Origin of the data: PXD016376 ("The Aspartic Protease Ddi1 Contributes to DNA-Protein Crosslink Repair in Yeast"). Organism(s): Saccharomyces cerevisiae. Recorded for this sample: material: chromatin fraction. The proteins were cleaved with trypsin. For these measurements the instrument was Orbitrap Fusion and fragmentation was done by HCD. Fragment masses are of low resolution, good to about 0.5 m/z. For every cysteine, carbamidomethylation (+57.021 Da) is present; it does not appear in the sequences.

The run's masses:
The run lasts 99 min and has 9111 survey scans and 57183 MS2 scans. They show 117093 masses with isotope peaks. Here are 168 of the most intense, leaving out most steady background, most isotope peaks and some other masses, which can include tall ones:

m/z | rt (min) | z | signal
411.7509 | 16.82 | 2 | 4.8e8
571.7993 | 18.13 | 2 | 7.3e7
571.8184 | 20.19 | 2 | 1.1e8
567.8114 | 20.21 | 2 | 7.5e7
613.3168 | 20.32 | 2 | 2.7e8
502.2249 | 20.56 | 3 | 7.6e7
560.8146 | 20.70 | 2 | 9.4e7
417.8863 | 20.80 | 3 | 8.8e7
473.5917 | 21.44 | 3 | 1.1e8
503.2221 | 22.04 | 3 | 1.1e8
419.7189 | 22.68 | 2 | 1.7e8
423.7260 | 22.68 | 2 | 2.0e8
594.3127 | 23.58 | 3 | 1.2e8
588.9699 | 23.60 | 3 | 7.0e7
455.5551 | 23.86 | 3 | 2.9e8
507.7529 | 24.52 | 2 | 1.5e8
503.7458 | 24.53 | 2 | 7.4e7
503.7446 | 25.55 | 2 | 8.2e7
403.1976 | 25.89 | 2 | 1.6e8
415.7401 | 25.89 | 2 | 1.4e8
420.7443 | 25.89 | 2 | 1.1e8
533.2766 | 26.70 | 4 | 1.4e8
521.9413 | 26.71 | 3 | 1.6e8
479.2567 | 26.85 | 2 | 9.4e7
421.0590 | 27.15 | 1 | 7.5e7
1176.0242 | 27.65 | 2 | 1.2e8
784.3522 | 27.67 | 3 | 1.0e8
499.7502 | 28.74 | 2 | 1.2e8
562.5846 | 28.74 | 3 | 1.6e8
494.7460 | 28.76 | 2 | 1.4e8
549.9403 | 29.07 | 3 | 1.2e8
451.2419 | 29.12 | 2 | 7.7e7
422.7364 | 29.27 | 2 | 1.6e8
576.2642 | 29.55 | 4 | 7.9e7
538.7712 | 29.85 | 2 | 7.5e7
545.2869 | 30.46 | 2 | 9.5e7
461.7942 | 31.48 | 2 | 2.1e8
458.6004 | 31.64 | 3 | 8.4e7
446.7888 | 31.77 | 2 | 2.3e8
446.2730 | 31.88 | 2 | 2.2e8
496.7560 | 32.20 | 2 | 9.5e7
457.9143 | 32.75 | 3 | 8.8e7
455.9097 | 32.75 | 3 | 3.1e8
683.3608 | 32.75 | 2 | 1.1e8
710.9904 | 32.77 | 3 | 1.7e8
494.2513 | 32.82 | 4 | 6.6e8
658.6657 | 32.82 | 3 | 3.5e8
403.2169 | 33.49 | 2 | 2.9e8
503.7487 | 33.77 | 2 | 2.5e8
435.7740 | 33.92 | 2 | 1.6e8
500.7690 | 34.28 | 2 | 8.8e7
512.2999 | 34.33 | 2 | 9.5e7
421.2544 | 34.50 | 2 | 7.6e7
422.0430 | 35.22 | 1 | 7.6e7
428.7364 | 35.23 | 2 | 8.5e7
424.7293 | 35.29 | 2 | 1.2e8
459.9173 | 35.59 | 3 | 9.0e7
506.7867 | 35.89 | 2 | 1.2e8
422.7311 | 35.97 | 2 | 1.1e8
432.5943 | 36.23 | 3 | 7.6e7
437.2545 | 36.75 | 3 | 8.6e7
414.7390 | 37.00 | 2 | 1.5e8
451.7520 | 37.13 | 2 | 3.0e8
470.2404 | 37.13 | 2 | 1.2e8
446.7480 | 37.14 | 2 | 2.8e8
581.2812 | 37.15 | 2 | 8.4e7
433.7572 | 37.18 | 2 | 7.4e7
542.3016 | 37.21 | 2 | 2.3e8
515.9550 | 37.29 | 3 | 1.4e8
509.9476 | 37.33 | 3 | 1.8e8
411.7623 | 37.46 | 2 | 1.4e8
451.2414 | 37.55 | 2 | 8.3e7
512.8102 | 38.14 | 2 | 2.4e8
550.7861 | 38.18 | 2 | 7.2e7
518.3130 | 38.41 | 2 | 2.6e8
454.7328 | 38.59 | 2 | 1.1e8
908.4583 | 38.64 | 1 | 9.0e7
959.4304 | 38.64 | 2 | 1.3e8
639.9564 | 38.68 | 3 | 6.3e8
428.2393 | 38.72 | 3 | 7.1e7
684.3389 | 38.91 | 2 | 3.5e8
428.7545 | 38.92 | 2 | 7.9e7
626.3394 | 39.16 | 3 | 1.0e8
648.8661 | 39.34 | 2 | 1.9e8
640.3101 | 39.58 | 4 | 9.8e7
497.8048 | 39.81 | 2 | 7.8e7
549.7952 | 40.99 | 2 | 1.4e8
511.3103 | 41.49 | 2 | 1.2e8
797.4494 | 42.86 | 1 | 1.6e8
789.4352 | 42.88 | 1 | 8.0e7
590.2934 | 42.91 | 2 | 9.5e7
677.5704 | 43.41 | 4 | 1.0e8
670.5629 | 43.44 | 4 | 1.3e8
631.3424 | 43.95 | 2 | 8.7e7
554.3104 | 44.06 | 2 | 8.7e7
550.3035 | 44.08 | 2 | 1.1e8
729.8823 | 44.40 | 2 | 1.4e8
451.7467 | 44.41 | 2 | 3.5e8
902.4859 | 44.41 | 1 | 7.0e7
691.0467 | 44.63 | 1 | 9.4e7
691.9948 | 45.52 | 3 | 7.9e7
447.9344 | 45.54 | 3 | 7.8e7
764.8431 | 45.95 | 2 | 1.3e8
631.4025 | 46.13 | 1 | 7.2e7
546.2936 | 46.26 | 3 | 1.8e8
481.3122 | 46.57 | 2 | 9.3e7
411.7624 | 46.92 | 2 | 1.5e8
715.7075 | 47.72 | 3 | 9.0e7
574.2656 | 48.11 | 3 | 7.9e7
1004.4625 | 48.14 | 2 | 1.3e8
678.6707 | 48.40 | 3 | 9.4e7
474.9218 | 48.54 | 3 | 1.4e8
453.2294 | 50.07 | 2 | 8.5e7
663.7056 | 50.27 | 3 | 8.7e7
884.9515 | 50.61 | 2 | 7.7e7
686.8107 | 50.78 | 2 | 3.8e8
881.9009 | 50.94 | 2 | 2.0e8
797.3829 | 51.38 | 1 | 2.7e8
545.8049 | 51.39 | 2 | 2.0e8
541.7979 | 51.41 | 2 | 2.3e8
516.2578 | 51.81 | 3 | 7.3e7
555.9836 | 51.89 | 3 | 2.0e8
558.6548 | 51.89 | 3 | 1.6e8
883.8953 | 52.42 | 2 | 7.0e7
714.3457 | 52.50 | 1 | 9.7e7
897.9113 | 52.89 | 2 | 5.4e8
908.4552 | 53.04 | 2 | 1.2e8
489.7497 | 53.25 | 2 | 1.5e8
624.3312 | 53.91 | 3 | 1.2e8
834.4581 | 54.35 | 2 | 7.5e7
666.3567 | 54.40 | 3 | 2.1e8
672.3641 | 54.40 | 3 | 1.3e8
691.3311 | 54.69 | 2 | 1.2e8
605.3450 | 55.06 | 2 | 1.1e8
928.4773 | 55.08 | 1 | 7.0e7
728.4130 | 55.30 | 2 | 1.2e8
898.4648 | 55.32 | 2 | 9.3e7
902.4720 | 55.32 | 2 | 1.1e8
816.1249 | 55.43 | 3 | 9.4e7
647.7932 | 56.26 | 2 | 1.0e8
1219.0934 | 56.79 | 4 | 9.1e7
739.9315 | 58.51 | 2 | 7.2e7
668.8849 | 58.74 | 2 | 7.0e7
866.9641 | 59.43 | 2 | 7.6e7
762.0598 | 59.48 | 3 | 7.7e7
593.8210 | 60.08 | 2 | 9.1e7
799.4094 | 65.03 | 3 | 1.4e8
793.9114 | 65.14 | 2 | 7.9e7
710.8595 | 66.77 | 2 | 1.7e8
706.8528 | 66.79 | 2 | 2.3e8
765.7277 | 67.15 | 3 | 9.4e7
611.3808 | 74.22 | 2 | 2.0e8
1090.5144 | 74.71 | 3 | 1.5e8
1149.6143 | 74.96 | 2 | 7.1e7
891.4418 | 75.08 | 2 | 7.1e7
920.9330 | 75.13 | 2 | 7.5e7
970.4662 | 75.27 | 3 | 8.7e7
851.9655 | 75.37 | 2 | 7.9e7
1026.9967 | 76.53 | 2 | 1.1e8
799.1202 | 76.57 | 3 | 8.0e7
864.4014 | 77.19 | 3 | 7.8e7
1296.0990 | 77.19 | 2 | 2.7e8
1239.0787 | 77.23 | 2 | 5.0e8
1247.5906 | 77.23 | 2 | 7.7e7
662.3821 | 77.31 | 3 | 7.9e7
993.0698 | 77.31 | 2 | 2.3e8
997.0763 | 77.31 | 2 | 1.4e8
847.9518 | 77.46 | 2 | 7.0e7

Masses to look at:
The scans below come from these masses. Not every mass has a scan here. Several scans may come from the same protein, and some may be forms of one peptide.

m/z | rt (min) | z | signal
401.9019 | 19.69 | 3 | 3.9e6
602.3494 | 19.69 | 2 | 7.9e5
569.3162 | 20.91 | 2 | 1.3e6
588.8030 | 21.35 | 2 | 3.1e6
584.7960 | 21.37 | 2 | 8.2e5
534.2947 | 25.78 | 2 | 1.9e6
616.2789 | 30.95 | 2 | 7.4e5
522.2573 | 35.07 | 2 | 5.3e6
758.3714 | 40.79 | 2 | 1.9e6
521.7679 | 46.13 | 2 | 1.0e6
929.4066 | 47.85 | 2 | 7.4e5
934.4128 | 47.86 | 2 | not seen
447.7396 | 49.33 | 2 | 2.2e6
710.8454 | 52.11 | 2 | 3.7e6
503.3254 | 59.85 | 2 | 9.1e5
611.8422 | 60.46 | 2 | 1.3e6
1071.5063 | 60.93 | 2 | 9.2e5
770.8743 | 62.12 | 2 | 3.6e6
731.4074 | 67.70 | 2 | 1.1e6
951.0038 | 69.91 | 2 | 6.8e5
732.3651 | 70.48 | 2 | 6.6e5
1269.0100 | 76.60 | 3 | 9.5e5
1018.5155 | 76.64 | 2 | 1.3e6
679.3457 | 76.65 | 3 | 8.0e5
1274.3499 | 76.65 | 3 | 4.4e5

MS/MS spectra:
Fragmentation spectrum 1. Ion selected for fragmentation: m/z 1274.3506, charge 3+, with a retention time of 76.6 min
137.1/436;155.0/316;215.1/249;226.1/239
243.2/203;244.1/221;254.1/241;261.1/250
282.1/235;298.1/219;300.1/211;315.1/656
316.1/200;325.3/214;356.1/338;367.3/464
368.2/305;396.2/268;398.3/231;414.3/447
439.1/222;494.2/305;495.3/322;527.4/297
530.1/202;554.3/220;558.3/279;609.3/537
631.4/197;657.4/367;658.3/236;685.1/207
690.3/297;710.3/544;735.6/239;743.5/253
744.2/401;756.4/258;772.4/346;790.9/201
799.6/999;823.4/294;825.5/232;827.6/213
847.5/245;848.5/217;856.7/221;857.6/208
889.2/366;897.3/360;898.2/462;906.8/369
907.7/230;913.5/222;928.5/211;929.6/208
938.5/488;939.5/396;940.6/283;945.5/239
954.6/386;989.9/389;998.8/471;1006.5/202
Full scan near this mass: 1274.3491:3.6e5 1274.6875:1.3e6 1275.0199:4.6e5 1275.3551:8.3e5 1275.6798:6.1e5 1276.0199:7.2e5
Match: ENAVLYK(+8.01)PTFLANQITLALMQGLDTEDLTNQLVK(+8.01) - firm
Assigned peaks: {"y1": 155.0, "y2": 254.1, "y3": 367.3, "y4": 495.3, "y5": 609.3, "y6": 710.3, "y7": 823.4, "y8": 938.5, "y16²⁺": 913.5, "b2": 244.1, "b3": 315.1, "b4": 414.3, "b5": 527.4, "b6": 690.3, "b13²⁺": 735.6, "b14²⁺": 799.6, "b16²⁺": 906.8, "b18²⁺": 998.8, "y1-H2O": 137.1, "b2-H2O": 226.1, "b3-NH3": 298.1, "b4-H2O": 396.2, "b9-H2O": 1006.5}

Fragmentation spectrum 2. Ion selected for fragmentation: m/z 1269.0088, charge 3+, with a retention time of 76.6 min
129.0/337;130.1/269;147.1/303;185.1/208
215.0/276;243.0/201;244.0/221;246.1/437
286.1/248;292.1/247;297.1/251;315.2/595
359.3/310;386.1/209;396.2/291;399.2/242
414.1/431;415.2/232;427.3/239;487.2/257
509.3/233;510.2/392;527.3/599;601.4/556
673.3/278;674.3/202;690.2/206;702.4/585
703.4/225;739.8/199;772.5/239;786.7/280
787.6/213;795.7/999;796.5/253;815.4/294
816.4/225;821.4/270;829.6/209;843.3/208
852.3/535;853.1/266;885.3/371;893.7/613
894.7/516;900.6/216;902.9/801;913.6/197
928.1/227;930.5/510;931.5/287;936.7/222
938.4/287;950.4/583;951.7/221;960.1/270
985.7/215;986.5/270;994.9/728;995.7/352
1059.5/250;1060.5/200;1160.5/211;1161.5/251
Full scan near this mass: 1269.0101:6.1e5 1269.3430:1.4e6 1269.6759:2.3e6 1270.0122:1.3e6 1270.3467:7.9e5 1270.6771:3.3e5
Against scan 1, the neutral mass is about 16.03 Da lighter. The peaks in common include that scan's b2, b3, b4, b5 and b6.
Match: ENAVLYKPTFLANQITLALMQGLDTEDLTNQLVK - firm
Assigned peaks: {"y1": 147.1, "y2": 246.1, "y3": 359.3, "y4": 487.2, "y5": 601.4, "y6": 702.4, "y7": 815.4, "y8": 930.5, "y9": 1059.5, "y10": 1160.5, "b2": 244.0, "b3": 315.2, "b4": 414.1, "b5": 527.3, "b6": 690.2, "b14²⁺": 795.7, "b18²⁺": 994.9, "y1-H2O": 129.0, "b3-H2O": 297.1, "b4-H2O": 396.2, "b5-NH3": 510.2, "b6-NH3": 673.3, "b18-H2O²⁺": 985.7, "a4": 386.1, "b5-H2O or b9²⁺": 509.3, "y6 iso1": 703.4, "y8 iso1": 931.5, "y9 iso1": 1060.5}

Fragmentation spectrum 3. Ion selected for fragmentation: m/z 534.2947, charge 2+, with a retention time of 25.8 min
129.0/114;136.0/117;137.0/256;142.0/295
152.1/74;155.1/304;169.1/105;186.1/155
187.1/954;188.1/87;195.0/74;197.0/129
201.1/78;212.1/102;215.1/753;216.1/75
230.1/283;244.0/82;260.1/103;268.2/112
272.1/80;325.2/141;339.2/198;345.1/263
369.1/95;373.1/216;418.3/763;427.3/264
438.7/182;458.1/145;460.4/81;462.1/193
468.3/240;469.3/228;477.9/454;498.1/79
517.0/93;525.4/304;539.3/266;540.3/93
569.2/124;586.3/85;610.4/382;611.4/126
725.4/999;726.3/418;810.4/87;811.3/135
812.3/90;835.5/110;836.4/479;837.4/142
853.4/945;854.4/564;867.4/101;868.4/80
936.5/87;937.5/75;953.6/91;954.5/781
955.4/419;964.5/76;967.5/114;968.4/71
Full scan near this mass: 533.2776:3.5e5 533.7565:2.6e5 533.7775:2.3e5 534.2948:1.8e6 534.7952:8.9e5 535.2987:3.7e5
Match: ITQDAAEAIK(+8.01) - firm
Assigned peaks: {"y1": 155.1, "y2": 268.2, "y3": 339.2, "y4": 468.3, "y5": 539.3, "y6": 610.4, "y7": 725.4, "y8": 853.4, "y8²⁺": 427.3, "y9": 954.5, "y9²⁺": 477.9, "b2": 215.1, "b4": 458.1, "y1-H2O": 137.0, "y8-H2O": 835.5, "y8-NH3": 836.4, "y9-H2O": 936.5, "b3-H2O": 325.2, "a2": 187.1, "precursor-H2O²⁺": 525.4, "y5 iso1": 540.3, "y6 iso1": 611.4, "y7 iso1": 726.3, "y8-NH3 iso1": 837.4, "y8 iso1": 854.4, "y9 iso1": 955.4}

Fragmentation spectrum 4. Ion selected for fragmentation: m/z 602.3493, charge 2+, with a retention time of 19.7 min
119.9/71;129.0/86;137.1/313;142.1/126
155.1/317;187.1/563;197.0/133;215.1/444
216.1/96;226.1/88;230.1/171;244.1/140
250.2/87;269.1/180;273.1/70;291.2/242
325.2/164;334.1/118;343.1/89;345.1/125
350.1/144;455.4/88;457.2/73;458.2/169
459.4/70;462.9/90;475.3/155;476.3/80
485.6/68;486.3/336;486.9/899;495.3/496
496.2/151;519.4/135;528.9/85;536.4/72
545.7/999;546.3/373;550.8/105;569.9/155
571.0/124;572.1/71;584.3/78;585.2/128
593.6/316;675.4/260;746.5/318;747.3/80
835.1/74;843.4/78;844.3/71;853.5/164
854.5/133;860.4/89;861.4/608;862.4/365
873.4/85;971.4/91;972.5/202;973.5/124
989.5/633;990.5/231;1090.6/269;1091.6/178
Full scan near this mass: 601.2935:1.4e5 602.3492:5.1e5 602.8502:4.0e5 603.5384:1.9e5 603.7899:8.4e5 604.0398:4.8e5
Against scan 3, this peptide measures about 136.11 Da heavier. Shared peaks include scan 3's b2, b4 and y1. Shifted by that mass: scan 3's y3 to 475.3 (y4 here), y5 to 675.4 (y6 here), y6 to 746.5 (y7 here), y7 to 861.4 (y8 here), y8 to 989.5 (y9 here).
Match: ITQDAAEAIK(+8.01)K(+8.01) - firm
Assigned peaks: {"y1": 155.1, "y2": 291.2, "y4": 475.3, "y6": 675.4, "y7": 746.5, "y8": 861.4, "y9": 989.5, "y9²⁺": 495.3, "y10": 1090.6, "y10²⁺": 545.7, "b2": 215.1, "b3": 343.1, "b4": 458.2, "y1-H2O": 137.1, "y2-H2O": 273.1, "y8-H2O": 843.4, "y9-NH3": 972.5, "b3-H2O": 325.2, "a2": 187.1, "precursor-H2O²⁺": 593.6, "b4 iso1": 459.4, "y7 iso1": 747.3, "y8 iso1": 862.4, "y9-NH3 iso1": 973.5, "y9 iso1": 990.5, "y10 iso1": 1091.6}

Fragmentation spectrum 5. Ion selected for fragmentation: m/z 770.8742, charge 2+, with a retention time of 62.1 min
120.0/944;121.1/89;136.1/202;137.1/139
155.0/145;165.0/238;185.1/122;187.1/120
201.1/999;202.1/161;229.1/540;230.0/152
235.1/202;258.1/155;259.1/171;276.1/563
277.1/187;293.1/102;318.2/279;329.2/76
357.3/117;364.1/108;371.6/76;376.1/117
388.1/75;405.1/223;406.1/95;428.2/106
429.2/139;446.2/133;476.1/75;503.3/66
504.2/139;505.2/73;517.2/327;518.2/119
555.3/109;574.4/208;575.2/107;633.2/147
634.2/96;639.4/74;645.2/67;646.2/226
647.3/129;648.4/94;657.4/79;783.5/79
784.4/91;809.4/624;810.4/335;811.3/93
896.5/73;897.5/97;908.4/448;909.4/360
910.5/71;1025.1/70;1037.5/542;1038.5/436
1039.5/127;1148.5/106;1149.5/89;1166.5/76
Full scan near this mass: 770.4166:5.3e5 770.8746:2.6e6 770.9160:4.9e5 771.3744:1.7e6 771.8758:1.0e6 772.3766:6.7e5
Match: DIFQEVYEAQYK(+8.01) - firm
Assigned peaks: {"y1": 155.0, "y2": 318.2, "y3": 446.2, "y4": 517.2, "y5": 646.2, "y6": 809.4, "y6²⁺": 405.1, "y7": 908.4, "y8": 1037.5, "b2": 229.1, "b3": 376.1, "b4": 504.2, "b5": 633.2, "y3-H2O": 428.2, "y3-NH3": 429.2, "y9-NH3": 1148.5, "y9-H2O²⁺": 574.4, "a2": 201.1, "a4": 476.1, "imm. F": 120.0, "imm. Y": 136.1, "y4 iso1": 518.2, "y6 iso1": 810.4, "y8 iso1": 1038.5, "y9-NH3 iso1": 1149.5}

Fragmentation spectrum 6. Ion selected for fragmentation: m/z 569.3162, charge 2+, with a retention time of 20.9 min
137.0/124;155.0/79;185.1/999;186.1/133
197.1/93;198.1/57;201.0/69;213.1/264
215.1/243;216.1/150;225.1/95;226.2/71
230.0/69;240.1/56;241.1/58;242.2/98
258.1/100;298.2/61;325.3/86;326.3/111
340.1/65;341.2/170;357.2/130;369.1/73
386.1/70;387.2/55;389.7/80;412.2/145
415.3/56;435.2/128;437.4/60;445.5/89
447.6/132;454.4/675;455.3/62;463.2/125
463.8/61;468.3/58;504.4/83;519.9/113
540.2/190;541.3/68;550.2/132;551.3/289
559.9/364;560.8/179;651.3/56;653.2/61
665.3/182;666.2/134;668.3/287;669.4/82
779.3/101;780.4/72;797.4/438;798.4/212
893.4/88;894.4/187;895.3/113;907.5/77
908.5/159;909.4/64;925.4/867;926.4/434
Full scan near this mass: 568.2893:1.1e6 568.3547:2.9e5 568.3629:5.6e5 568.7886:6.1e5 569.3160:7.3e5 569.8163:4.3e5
Match: VIQEQQNLR(+10.01) - firm
Assigned peaks: {"y2": 298.2, "y3": 412.2, "y4": 540.2, "y5": 668.3, "y6": 797.4, "y7": 925.4, "y7²⁺": 463.2, "y8²⁺": 519.9, "b2": 213.1, "b3": 341.2, "y5-NH3": 651.3, "y6-H2O": 779.3, "y7-H2O": 907.5, "y7-H2O²⁺": 454.4, "y1 or a2": 185.1, "precursor-H2O²⁺": 559.9, "y4 iso1": 541.3, "y5 iso1": 669.4, "y6 iso1": 798.4, "y7 iso1": 926.4}

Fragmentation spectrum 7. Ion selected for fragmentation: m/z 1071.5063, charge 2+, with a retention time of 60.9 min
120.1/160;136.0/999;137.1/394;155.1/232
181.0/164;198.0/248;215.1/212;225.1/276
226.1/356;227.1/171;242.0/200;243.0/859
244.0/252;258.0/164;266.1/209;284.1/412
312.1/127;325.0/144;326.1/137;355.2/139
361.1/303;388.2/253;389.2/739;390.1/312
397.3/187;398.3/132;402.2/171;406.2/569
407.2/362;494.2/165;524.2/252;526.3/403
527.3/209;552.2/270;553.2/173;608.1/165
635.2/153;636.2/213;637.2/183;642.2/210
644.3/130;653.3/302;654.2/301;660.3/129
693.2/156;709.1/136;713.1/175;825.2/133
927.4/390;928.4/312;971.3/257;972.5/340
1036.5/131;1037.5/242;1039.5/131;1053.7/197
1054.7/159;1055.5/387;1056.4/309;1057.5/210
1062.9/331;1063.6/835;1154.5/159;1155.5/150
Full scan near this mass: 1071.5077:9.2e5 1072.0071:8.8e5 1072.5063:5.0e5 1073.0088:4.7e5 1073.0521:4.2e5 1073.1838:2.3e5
Match: QNYYTGNFVQCLQEIEK(+8.01) - firm
Assigned peaks: {"y1": 155.1, "y2": 284.1, "y3": 397.3, "y4": 526.3, "y7": 927.4, "y8": 1055.5, "y9": 1154.5, "b2": 243.0, "b3": 406.2, "y2-H2O": 266.1, "b2-H2O": 225.1, "b2-NH3": 226.1, "b3-H2O": 388.2, "b3-NH3": 389.2, "b4-NH3": 552.2, "b5-NH3": 653.3, "b8-NH3": 971.3, "a2": 215.1, "a5": 642.2, "precursor-H2O²⁺": 1062.9, "imm. F": 120.1, "imm. Y": 136.0, "y8 iso1": 1056.4}

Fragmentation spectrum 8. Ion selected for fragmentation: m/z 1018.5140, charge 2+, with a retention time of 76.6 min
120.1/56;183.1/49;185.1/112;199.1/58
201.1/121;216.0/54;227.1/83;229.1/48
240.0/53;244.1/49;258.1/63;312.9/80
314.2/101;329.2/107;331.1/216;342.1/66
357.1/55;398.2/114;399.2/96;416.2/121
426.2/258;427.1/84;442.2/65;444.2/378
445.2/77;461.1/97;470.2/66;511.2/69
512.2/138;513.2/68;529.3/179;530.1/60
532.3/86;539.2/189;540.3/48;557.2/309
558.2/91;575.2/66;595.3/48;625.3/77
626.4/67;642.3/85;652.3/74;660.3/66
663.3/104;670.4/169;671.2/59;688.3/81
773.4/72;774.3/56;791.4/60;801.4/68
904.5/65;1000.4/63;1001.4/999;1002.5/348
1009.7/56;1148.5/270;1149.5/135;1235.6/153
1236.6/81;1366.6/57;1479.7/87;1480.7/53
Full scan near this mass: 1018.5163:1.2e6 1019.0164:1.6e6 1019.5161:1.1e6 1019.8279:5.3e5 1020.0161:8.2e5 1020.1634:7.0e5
Match: LSGADILMSFPLQMAFER(+10.01) - firm
Assigned peaks: {"y1": 185.1, "y2": 314.2, "y3": 461.1, "y4": 532.3, "y5": 663.3, "y6": 791.4, "y7": 904.5, "y8": 1001.4, "y9": 1148.5, "y10": 1235.6, "y11": 1366.6, "y12": 1479.7, "b2": 201.1, "b3": 258.1, "b4": 329.2, "b5": 444.2, "b6": 557.2, "b7": 670.4, "b8": 801.4, "b2-H2O": 183.1, "b3-H2O": 240.0, "b5-H2O": 426.2, "b6-H2O": 539.2, "b7-H2O": 652.3, "a5": 416.2, "a6": 529.3, "a7": 642.3, "precursor-H2O²⁺": 1009.7, "imm. F": 120.1, "b5-H2O iso1": 427.1, "b5 iso1": 445.2, "b6-H2O iso1": 540.3, "b6 iso1": 558.2, "b7 iso1": 671.2, "y8 iso1": 1002.5, "y9 iso1": 1149.5, "y10 iso1": 1236.6, "y12 iso1": 1480.7}

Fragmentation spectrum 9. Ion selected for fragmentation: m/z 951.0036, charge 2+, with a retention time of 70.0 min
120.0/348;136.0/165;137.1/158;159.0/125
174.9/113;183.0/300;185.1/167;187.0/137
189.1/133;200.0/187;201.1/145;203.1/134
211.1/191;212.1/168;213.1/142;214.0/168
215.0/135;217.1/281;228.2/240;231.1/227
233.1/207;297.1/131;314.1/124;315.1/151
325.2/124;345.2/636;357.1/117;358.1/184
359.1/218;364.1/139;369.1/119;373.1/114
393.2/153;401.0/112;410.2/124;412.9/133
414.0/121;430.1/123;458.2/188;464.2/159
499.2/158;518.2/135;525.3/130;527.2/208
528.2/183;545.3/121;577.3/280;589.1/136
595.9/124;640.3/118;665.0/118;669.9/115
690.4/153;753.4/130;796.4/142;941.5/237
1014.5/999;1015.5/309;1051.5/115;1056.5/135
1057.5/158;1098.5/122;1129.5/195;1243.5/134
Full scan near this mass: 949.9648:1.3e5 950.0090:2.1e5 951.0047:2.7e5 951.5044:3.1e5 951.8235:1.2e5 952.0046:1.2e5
Match: MVNLSLGGDPNLILASMR - firm
Assigned peaks: {"y3": 393.2, "y4": 464.2, "y5": 577.3, "y6": 690.4, "y9": 1014.5, "y10": 1129.5, "y12": 1243.5, "b2": 231.1, "b3": 345.2, "b4": 458.2, "b5": 545.3, "b11": 1098.5, "b5-H2O": 527.2, "b6-H2O": 640.3, "a2": 203.1, "a4": 430.1, "y9 iso1": 1015.5}

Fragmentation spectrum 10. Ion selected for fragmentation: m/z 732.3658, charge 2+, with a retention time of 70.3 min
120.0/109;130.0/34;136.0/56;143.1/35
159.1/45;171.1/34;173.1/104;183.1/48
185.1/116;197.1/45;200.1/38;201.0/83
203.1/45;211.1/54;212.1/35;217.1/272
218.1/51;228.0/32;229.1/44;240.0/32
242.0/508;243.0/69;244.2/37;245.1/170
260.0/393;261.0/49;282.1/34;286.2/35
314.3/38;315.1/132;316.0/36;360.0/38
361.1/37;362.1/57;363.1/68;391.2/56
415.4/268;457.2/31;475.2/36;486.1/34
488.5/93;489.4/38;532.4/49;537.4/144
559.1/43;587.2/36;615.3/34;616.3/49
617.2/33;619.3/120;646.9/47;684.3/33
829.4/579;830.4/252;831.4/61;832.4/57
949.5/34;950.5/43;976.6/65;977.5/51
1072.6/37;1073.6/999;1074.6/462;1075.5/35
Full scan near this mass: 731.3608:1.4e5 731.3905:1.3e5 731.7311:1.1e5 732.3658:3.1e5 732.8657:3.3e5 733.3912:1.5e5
Match: DSGMPFPISYLAR(+10.01) - firm
Assigned peaks: {"y1": 185.1, "y4": 532.4, "y5": 619.3, "y7": 829.4, "y7²⁺": 415.4, "y8": 976.6, "y9": 1073.6, "y9²⁺": 537.4, "b2": 203.1, "b3": 260.0, "b4": 391.2, "b3-H2O": 242.0, "a4": 363.1, "imm. F": 120.0, "imm. Y": 136.0, "y7 iso1": 830.4, "y8 iso1": 977.5, "y9 iso1": 1074.6}

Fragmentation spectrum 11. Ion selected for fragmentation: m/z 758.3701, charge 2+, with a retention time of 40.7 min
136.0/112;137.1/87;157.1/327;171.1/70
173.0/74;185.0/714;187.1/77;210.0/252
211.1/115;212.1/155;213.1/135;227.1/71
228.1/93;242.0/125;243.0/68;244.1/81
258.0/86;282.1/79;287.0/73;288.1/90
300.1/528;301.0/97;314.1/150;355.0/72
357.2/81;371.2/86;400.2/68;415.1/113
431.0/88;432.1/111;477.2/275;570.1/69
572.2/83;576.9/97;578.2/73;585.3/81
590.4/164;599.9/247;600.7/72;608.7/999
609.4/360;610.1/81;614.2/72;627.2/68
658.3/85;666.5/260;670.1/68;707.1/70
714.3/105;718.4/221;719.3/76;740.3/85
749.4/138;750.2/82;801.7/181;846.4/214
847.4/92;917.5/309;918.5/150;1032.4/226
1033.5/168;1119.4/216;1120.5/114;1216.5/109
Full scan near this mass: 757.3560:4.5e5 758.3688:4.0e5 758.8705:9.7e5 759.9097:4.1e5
Match: LADPSDAQQLYER(+10.01) - firm
Assigned peaks: {"y2": 314.1, "y3": 477.2, "y4": 590.4, "y5": 718.4, "y6": 846.4, "y7": 917.5, "y8": 1032.4, "y9": 1119.4, "y10": 1216.5, "y10²⁺": 608.7, "y11²⁺": 666.5, "b3": 300.1, "b7": 670.1, "y4-H2O": 572.2, "y10-H2O²⁺": 599.9, "b3-H2O": 282.1, "a2": 157.1, "y1 or b2": 185.0, "precursor-H2O²⁺": 749.4, "imm. Y": 136.0, "y5 iso1": 719.3, "y6 iso1": 847.4, "y7 iso1": 918.5, "y8 iso1": 1033.5, "y9 iso1": 1120.5}

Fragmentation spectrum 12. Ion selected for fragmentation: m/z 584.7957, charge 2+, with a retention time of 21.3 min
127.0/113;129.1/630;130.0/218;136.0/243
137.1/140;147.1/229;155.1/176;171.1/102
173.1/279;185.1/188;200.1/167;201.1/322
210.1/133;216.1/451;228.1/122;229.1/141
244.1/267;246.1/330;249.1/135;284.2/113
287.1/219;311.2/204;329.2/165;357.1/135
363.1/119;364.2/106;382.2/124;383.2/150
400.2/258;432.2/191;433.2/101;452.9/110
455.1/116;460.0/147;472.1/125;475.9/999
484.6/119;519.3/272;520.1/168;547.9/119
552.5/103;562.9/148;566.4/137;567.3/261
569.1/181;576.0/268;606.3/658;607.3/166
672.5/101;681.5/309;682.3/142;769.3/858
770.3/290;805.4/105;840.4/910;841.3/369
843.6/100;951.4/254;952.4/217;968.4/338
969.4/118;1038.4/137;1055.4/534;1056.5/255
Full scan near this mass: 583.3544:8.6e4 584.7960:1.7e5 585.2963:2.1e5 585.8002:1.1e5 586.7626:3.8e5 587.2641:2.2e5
Match: ISQAYSSGEVK - firm
Assigned peaks: {"y1": 147.1, "y2": 246.1, "y4": 432.2, "y5": 519.3, "y6": 606.3, "y7": 769.3, "y8": 840.4, "y9": 968.4, "y10": 1055.4, "b2": 201.1, "b3": 329.2, "b4": 400.2, "y1-H2O": 129.1, "y2-H2O": 228.1, "y2-NH3": 229.1, "y9-NH3": 951.4, "y10-NH3": 1038.4, "b3-H2O": 311.2, "b4-H2O": 382.2, "b4-NH3": 383.2, "a2": 173.1, "precursor-H2O²⁺": 576.0, "imm. Y": 136.0, "y6 iso1": 607.3, "y7 iso1": 770.3, "y8 iso1": 841.3, "y9 iso1": 969.4, "y10 iso1": 1056.5}

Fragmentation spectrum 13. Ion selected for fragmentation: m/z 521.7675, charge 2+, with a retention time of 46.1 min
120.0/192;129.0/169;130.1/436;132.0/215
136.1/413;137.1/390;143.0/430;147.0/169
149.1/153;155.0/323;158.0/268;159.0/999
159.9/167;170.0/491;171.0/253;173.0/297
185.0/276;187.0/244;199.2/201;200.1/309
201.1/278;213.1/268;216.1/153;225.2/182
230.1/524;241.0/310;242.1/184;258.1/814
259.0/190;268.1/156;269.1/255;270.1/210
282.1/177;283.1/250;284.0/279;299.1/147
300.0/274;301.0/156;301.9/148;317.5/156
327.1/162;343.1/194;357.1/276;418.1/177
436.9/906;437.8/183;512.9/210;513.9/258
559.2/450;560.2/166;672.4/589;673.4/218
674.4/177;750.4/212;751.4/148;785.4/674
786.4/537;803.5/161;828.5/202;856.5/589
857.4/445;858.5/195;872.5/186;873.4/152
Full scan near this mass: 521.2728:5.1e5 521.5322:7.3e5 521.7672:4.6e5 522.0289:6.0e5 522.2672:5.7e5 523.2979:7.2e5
Match: WALLSDSDK(+8.01) - firm
Assigned peaks: {"y1": 155.0, "y3": 357.1, "y5": 559.2, "y6": 672.4, "y7": 785.4, "y8": 856.5, "b2": 258.1, "a2": 230.1, "a3": 343.1, "precursor-H2O²⁺": 512.9, "y5 iso1": 560.2, "y6 iso1": 673.4}

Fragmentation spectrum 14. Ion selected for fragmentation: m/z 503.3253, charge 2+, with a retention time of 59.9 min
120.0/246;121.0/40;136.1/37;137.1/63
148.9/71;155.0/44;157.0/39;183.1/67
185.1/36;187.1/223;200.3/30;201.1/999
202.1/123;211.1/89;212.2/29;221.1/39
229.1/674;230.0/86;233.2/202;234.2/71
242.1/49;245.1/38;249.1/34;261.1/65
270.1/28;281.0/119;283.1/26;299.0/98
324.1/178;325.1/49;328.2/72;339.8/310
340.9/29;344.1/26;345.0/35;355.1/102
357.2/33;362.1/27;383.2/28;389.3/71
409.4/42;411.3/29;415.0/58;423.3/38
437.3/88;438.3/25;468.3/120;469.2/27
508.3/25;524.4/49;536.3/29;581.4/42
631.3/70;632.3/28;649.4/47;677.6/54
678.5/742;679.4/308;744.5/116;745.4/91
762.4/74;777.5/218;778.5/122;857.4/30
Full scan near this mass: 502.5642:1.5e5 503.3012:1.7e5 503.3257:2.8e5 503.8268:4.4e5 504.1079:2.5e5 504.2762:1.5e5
Match: DIVPILLSK(+8.01) - firm
Assigned peaks: {"y1": 155.0, "y2": 242.1, "y3": 355.1, "y4": 468.3, "y5": 581.4, "y6": 678.5, "y6²⁺": 339.8, "y7": 777.5, "y7²⁺": 389.3, "b2": 229.1, "b3": 328.2, "y1-H2O": 137.1, "b2-H2O": 211.1, "a2": 201.1, "y4 iso1": 469.2, "y6 iso1": 679.4, "y7 iso1": 778.5}

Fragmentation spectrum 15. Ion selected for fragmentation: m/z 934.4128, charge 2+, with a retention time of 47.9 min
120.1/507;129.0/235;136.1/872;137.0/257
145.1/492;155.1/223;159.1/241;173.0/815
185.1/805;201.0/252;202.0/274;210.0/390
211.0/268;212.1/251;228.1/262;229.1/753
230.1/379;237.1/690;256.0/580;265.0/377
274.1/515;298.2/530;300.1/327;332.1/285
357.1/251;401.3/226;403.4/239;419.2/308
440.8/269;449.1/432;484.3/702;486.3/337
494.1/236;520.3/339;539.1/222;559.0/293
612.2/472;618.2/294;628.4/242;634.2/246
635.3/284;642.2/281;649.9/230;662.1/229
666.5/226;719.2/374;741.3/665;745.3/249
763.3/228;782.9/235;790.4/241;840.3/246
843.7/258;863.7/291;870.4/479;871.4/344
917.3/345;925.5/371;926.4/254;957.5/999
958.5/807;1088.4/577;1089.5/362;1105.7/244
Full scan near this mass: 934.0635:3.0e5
Match: TATYNDNMSEEQWLR(+10.01) - firm
Assigned peaks: {"y1": 185.1, "y2": 298.2, "y3": 484.3, "y4": 612.2, "y5": 741.3, "y6": 870.4, "y7": 957.5, "y8": 1088.4, "b2": 173.0, "b3": 274.1, "b2-H2O": 155.1, "b3-H2O": 256.0, "b4-H2O": 419.2, "b7-NH3": 763.3, "a2": 145.1, "precursor-H2O²⁺": 925.5, "imm. Y": 136.1, "imm. W": 159.1, "y6 iso1": 871.4, "y8 iso1": 1089.5}

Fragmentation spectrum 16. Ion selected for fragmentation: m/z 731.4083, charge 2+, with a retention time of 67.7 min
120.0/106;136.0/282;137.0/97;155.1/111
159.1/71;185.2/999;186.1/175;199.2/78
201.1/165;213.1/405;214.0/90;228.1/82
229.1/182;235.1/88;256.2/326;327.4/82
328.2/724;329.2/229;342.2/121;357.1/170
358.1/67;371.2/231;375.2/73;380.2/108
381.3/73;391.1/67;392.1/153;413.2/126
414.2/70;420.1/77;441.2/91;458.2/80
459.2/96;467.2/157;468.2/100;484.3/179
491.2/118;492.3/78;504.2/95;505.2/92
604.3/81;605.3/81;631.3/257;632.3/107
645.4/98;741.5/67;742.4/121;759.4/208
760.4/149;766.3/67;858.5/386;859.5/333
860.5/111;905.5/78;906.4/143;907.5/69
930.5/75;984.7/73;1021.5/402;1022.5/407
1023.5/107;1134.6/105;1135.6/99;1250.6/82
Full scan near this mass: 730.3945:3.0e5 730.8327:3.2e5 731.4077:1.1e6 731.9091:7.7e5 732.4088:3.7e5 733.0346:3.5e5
Match: VLDLYVQFLDTK(+8.01) - firm
Assigned peaks: {"y1": 155.1, "y2": 256.2, "y3": 371.2, "y4": 484.3, "y5": 631.3, "y6": 759.4, "y6²⁺": 380.2, "y7": 858.5, "y8": 1021.5, "y9": 1134.6, "b2": 213.1, "b3": 328.2, "b4": 441.2, "b5": 604.3, "y4-NH3": 467.2, "y6-H2O": 741.5, "y6-NH3": 742.4, "a2": 185.2, "a4": 413.2, "imm. F": 120.0, "imm. Y": 136.0, "y5 iso1": 632.3}

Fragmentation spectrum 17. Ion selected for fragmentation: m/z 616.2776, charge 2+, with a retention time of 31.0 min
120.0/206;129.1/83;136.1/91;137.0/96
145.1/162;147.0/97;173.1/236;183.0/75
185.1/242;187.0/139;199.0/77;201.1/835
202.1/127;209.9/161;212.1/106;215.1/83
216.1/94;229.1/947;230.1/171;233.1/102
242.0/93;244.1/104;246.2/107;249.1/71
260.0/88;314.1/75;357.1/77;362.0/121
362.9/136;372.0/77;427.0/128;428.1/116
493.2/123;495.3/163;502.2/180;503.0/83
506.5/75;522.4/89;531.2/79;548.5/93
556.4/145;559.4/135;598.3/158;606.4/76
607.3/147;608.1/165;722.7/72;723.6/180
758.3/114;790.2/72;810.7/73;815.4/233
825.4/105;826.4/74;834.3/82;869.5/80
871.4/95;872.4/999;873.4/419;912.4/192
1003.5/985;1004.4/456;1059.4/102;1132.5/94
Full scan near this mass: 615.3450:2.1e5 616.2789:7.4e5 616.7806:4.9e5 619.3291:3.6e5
Match: VEMGGSDELER(+10.01) - firm
Assigned peaks: {"y1": 185.1, "y2": 314.1, "y4": 556.4, "y6": 758.3, "y7": 815.4, "y8": 872.4, "y9": 1003.5, "y9²⁺": 502.2, "y10": 1132.5, "b2": 229.1, "a2": 201.1, "precursor-H2O²⁺": 607.3, "y8 iso1": 873.4, "y9 iso1": 1004.4}

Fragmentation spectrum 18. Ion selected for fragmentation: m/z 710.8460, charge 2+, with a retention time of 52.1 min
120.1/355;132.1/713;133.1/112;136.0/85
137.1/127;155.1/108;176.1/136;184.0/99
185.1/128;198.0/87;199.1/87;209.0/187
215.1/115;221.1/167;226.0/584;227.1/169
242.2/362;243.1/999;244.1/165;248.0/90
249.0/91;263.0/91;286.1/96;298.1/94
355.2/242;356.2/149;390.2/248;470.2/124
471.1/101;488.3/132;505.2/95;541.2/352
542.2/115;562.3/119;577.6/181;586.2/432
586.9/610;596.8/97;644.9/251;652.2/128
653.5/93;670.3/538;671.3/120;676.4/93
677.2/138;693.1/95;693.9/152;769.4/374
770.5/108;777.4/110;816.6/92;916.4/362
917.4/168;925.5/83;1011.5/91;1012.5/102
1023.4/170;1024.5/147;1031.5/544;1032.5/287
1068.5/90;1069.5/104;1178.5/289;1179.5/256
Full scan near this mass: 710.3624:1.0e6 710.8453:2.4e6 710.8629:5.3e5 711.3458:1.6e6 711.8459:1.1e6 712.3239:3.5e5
Match: NQFDFVEGEISK(+8.01) - firm
Assigned peaks: {"y1": 155.1, "y2": 242.2, "y3": 355.2, "y5": 541.2, "y6": 670.3, "y7": 769.4, "y8": 916.4, "y9": 1031.5, "y10": 1178.5, "b2": 243.1, "b3": 390.2, "b4": 505.2, "b5": 652.2, "y1-H2O": 137.1, "b2-NH3": 226.0, "b4-NH3": 488.3, "a2": 215.1, "imm. F": 120.1, "y5 iso1": 542.2, "y6 iso1": 671.3, "y7 iso1": 770.5, "y8 iso1": 917.4, "y9 iso1": 1032.5}

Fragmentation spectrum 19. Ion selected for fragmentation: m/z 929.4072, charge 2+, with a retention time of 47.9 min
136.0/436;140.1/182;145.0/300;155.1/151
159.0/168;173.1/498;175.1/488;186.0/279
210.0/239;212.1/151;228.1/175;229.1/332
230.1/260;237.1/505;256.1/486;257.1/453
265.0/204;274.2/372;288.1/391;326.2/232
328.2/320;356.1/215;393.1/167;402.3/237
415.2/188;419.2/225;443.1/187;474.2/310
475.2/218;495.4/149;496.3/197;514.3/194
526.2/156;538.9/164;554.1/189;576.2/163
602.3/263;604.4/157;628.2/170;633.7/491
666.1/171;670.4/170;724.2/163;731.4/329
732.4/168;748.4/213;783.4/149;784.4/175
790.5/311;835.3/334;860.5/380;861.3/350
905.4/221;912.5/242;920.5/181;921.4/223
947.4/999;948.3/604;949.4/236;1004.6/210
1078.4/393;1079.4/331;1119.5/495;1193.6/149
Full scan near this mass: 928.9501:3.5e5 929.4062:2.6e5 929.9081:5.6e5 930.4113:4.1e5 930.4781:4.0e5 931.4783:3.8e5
Compared with scan 15, the neutral mass is about 10.01 Da lighter. The peaks in common include that scan's b2 and b3. Moved by the same mass: that scan's y1 to 175.1, y2 to 288.1, y4 to 602.3, y5 to 731.4, y6 to 860.5.
Match: TATYNDNMSEEQWLR - firm
Assigned peaks: {"y1": 175.1, "y2": 288.1, "y4": 602.3, "y5": 731.4, "y6": 860.5, "y7": 947.4, "y8": 1078.4, "b2": 173.1, "b3": 274.2, "b6": 666.1, "b2-H2O": 155.1, "b3-H2O": 256.1, "b4-H2O": 419.2, "a2": 145.0, "y3 or y7²⁺": 474.2, "precursor-H2O²⁺": 920.5, "imm. Y": 136.0, "imm. W": 159.0, "y5 iso1": 732.4, "y7 iso1": 948.3, "y8 iso1": 1079.4}

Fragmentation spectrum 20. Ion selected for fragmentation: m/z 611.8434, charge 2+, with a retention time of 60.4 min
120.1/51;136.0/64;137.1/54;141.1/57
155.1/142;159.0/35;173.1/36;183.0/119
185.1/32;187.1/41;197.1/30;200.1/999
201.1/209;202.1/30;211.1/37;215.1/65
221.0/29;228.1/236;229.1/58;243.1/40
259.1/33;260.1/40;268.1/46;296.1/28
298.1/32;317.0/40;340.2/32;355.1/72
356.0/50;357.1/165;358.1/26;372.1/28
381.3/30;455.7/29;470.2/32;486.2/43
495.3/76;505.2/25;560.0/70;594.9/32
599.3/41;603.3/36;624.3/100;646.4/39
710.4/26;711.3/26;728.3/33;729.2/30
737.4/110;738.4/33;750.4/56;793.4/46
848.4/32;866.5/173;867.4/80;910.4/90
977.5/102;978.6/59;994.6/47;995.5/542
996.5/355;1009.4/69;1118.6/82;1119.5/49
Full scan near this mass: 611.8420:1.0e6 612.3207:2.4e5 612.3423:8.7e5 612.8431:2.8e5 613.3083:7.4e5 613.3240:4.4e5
Match: NIEELENLLK(+8.01) - firm
Assigned peaks: {"y1": 155.1, "y2": 268.1, "y3": 381.3, "y4": 495.3, "y5": 624.3, "y6": 737.4, "y7": 866.5, "y8": 995.5, "b2": 228.1, "b3": 357.1, "b4": 486.2, "b5": 599.3, "b6": 728.3, "y7-H2O": 848.4, "y8-H2O": 977.5, "b2-NH3": 211.1, "b3-NH3": 340.2, "b6-H2O": 710.4, "a2": 200.1, "b3 iso1": 358.1, "y6 iso1": 738.4, "y7 iso1": 867.4, "y8-H2O iso1": 978.6, "y8 iso1": 996.5}

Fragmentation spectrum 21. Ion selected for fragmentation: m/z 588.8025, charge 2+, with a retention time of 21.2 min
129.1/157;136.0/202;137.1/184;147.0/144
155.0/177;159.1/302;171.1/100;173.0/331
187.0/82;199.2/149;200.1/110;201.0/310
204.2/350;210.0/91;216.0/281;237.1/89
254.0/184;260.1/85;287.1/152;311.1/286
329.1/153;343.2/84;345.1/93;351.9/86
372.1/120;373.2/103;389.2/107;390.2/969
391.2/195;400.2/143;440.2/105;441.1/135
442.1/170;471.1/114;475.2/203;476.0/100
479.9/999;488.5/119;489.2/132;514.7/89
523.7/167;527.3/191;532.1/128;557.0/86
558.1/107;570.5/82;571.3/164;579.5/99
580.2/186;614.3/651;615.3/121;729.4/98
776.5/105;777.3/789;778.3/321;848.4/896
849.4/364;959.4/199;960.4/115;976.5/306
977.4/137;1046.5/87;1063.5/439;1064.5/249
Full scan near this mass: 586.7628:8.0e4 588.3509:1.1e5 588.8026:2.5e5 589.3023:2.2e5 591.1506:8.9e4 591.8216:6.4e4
Relative to scan 12, this peptide measures about 8.01 Da heavier. Shared peaks include that scan's b2, b3 and b4. Shifted by that mass: scan 12's y1 to 155.0, y2 to 254.0, y4 to 440.2, y5 to 527.3, y6 to 614.3.
Match: ISQAYSSGEVK(+8.01) - firm
Assigned peaks: {"y1": 155.0, "y2": 254.0, "y4": 440.2, "y5": 527.3, "y6": 614.3, "y7": 777.3, "y7²⁺": 389.2, "y8": 848.4, "y9": 976.5, "y10": 1063.5, "b2": 201.0, "b3": 329.1, "b4": 400.2, "y2-NH3": 237.1, "y9-NH3": 959.4, "y10-NH3": 1046.5, "b3-H2O": 311.1, "a2": 173.0, "a4": 372.1, "imm. Y": 136.0, "y6 iso1": 615.3, "y7 iso1": 778.3, "y8 iso1": 849.4, "y9-NH3 iso1": 960.4, "y9 iso1": 977.4, "y10 iso1": 1064.5}

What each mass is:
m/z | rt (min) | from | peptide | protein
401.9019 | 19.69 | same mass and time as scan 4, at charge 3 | ITQDAAEAIK(+8.01)K(+8.01) | IDP1
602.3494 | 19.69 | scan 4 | ITQDAAEAIK(+8.01)K(+8.01) | IDP1
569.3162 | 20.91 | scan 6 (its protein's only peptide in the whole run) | VIQEQQNLR(+10.01) | YBL029C-A (rests on one peptide)
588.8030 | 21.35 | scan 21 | ISQAYSSGEVK(+8.01) | GTT1
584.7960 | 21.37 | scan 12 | ISQAYSSGEVK | GTT1
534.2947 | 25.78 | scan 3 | ITQDAAEAIK(+8.01) | IDP1
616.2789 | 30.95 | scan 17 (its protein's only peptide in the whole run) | VEMGGSDELER(+10.01) | THP3 (rests on one peptide)
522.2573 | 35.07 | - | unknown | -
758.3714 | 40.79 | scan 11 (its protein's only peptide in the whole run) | LADPSDAQQLYER(+10.01) | YGR201C (rests on one peptide)
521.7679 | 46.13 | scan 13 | WALLSDSDK(+8.01) | KAP104
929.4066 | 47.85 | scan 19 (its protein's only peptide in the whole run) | TATYNDNMSEEQWLR | SNF2 (rests on one peptide)
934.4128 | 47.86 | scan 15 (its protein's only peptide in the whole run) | TATYNDNMSEEQWLR(+10.01) | SNF2 (rests on one peptide)
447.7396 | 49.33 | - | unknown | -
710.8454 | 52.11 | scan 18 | NQFDFVEGEISK(+8.01) | GTT1
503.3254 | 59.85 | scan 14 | DIVPILLSK(+8.01) | KAP104
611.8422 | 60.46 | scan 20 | NIEELENLLK(+8.01) | SEC28
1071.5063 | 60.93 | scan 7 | QNYYTGNFVQCLQEIEK(+8.01) | SEC28
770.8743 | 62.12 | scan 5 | DIFQEVYEAQYK(+8.01) | IDP1
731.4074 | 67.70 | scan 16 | VLDLYVQFLDTK(+8.01) | SEC28
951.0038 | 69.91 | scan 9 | MVNLSLGGDPNLILASMR | SLF1
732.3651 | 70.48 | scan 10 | DSGMPFPISYLAR(+10.01) | GTT1
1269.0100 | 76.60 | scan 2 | ENAVLYKPTFLANQITLALMQGLDTEDLTNQLVK | SEC28
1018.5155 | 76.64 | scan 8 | LSGADILMSFPLQMAFER(+10.01) | GTT1
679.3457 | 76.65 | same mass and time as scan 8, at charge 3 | LSGADILMSFPLQMAFER(+10.01) | GTT1
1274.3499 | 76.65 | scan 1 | ENAVLYK(+8.01)PTFLANQITLALMQGLDTEDLTNQLVK(+8.01) | SEC28

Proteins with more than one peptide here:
- Scans 1, 2, 7, 16 and 20: 4 peptides of Coatomer subunit epsilon (SEC28, P40509). These scans cover residues 8-24, 59-80 and 234-267 of its 296 residues.
- Scans 3, 4 and 5: 3 peptides of Isocitrate dehydrogenase [NADP], mitochondrial (IDP1, P21954). These scans cover residues 72-82 and 242-253 of its 428 residues.
- Scans 8, 10, 12, 18 and 21: 4 peptides of Glutathione S-transferase 1 (GTT1, P40582). These scans cover residues 129-141, 147-169 and 179-196 of its 234 residues.
- Scans 13 and 14: 2 peptides of Importin subunit beta-2 (KAP104, P38217). These scans cover residues 321-329 and 595-603 of its 918 residues.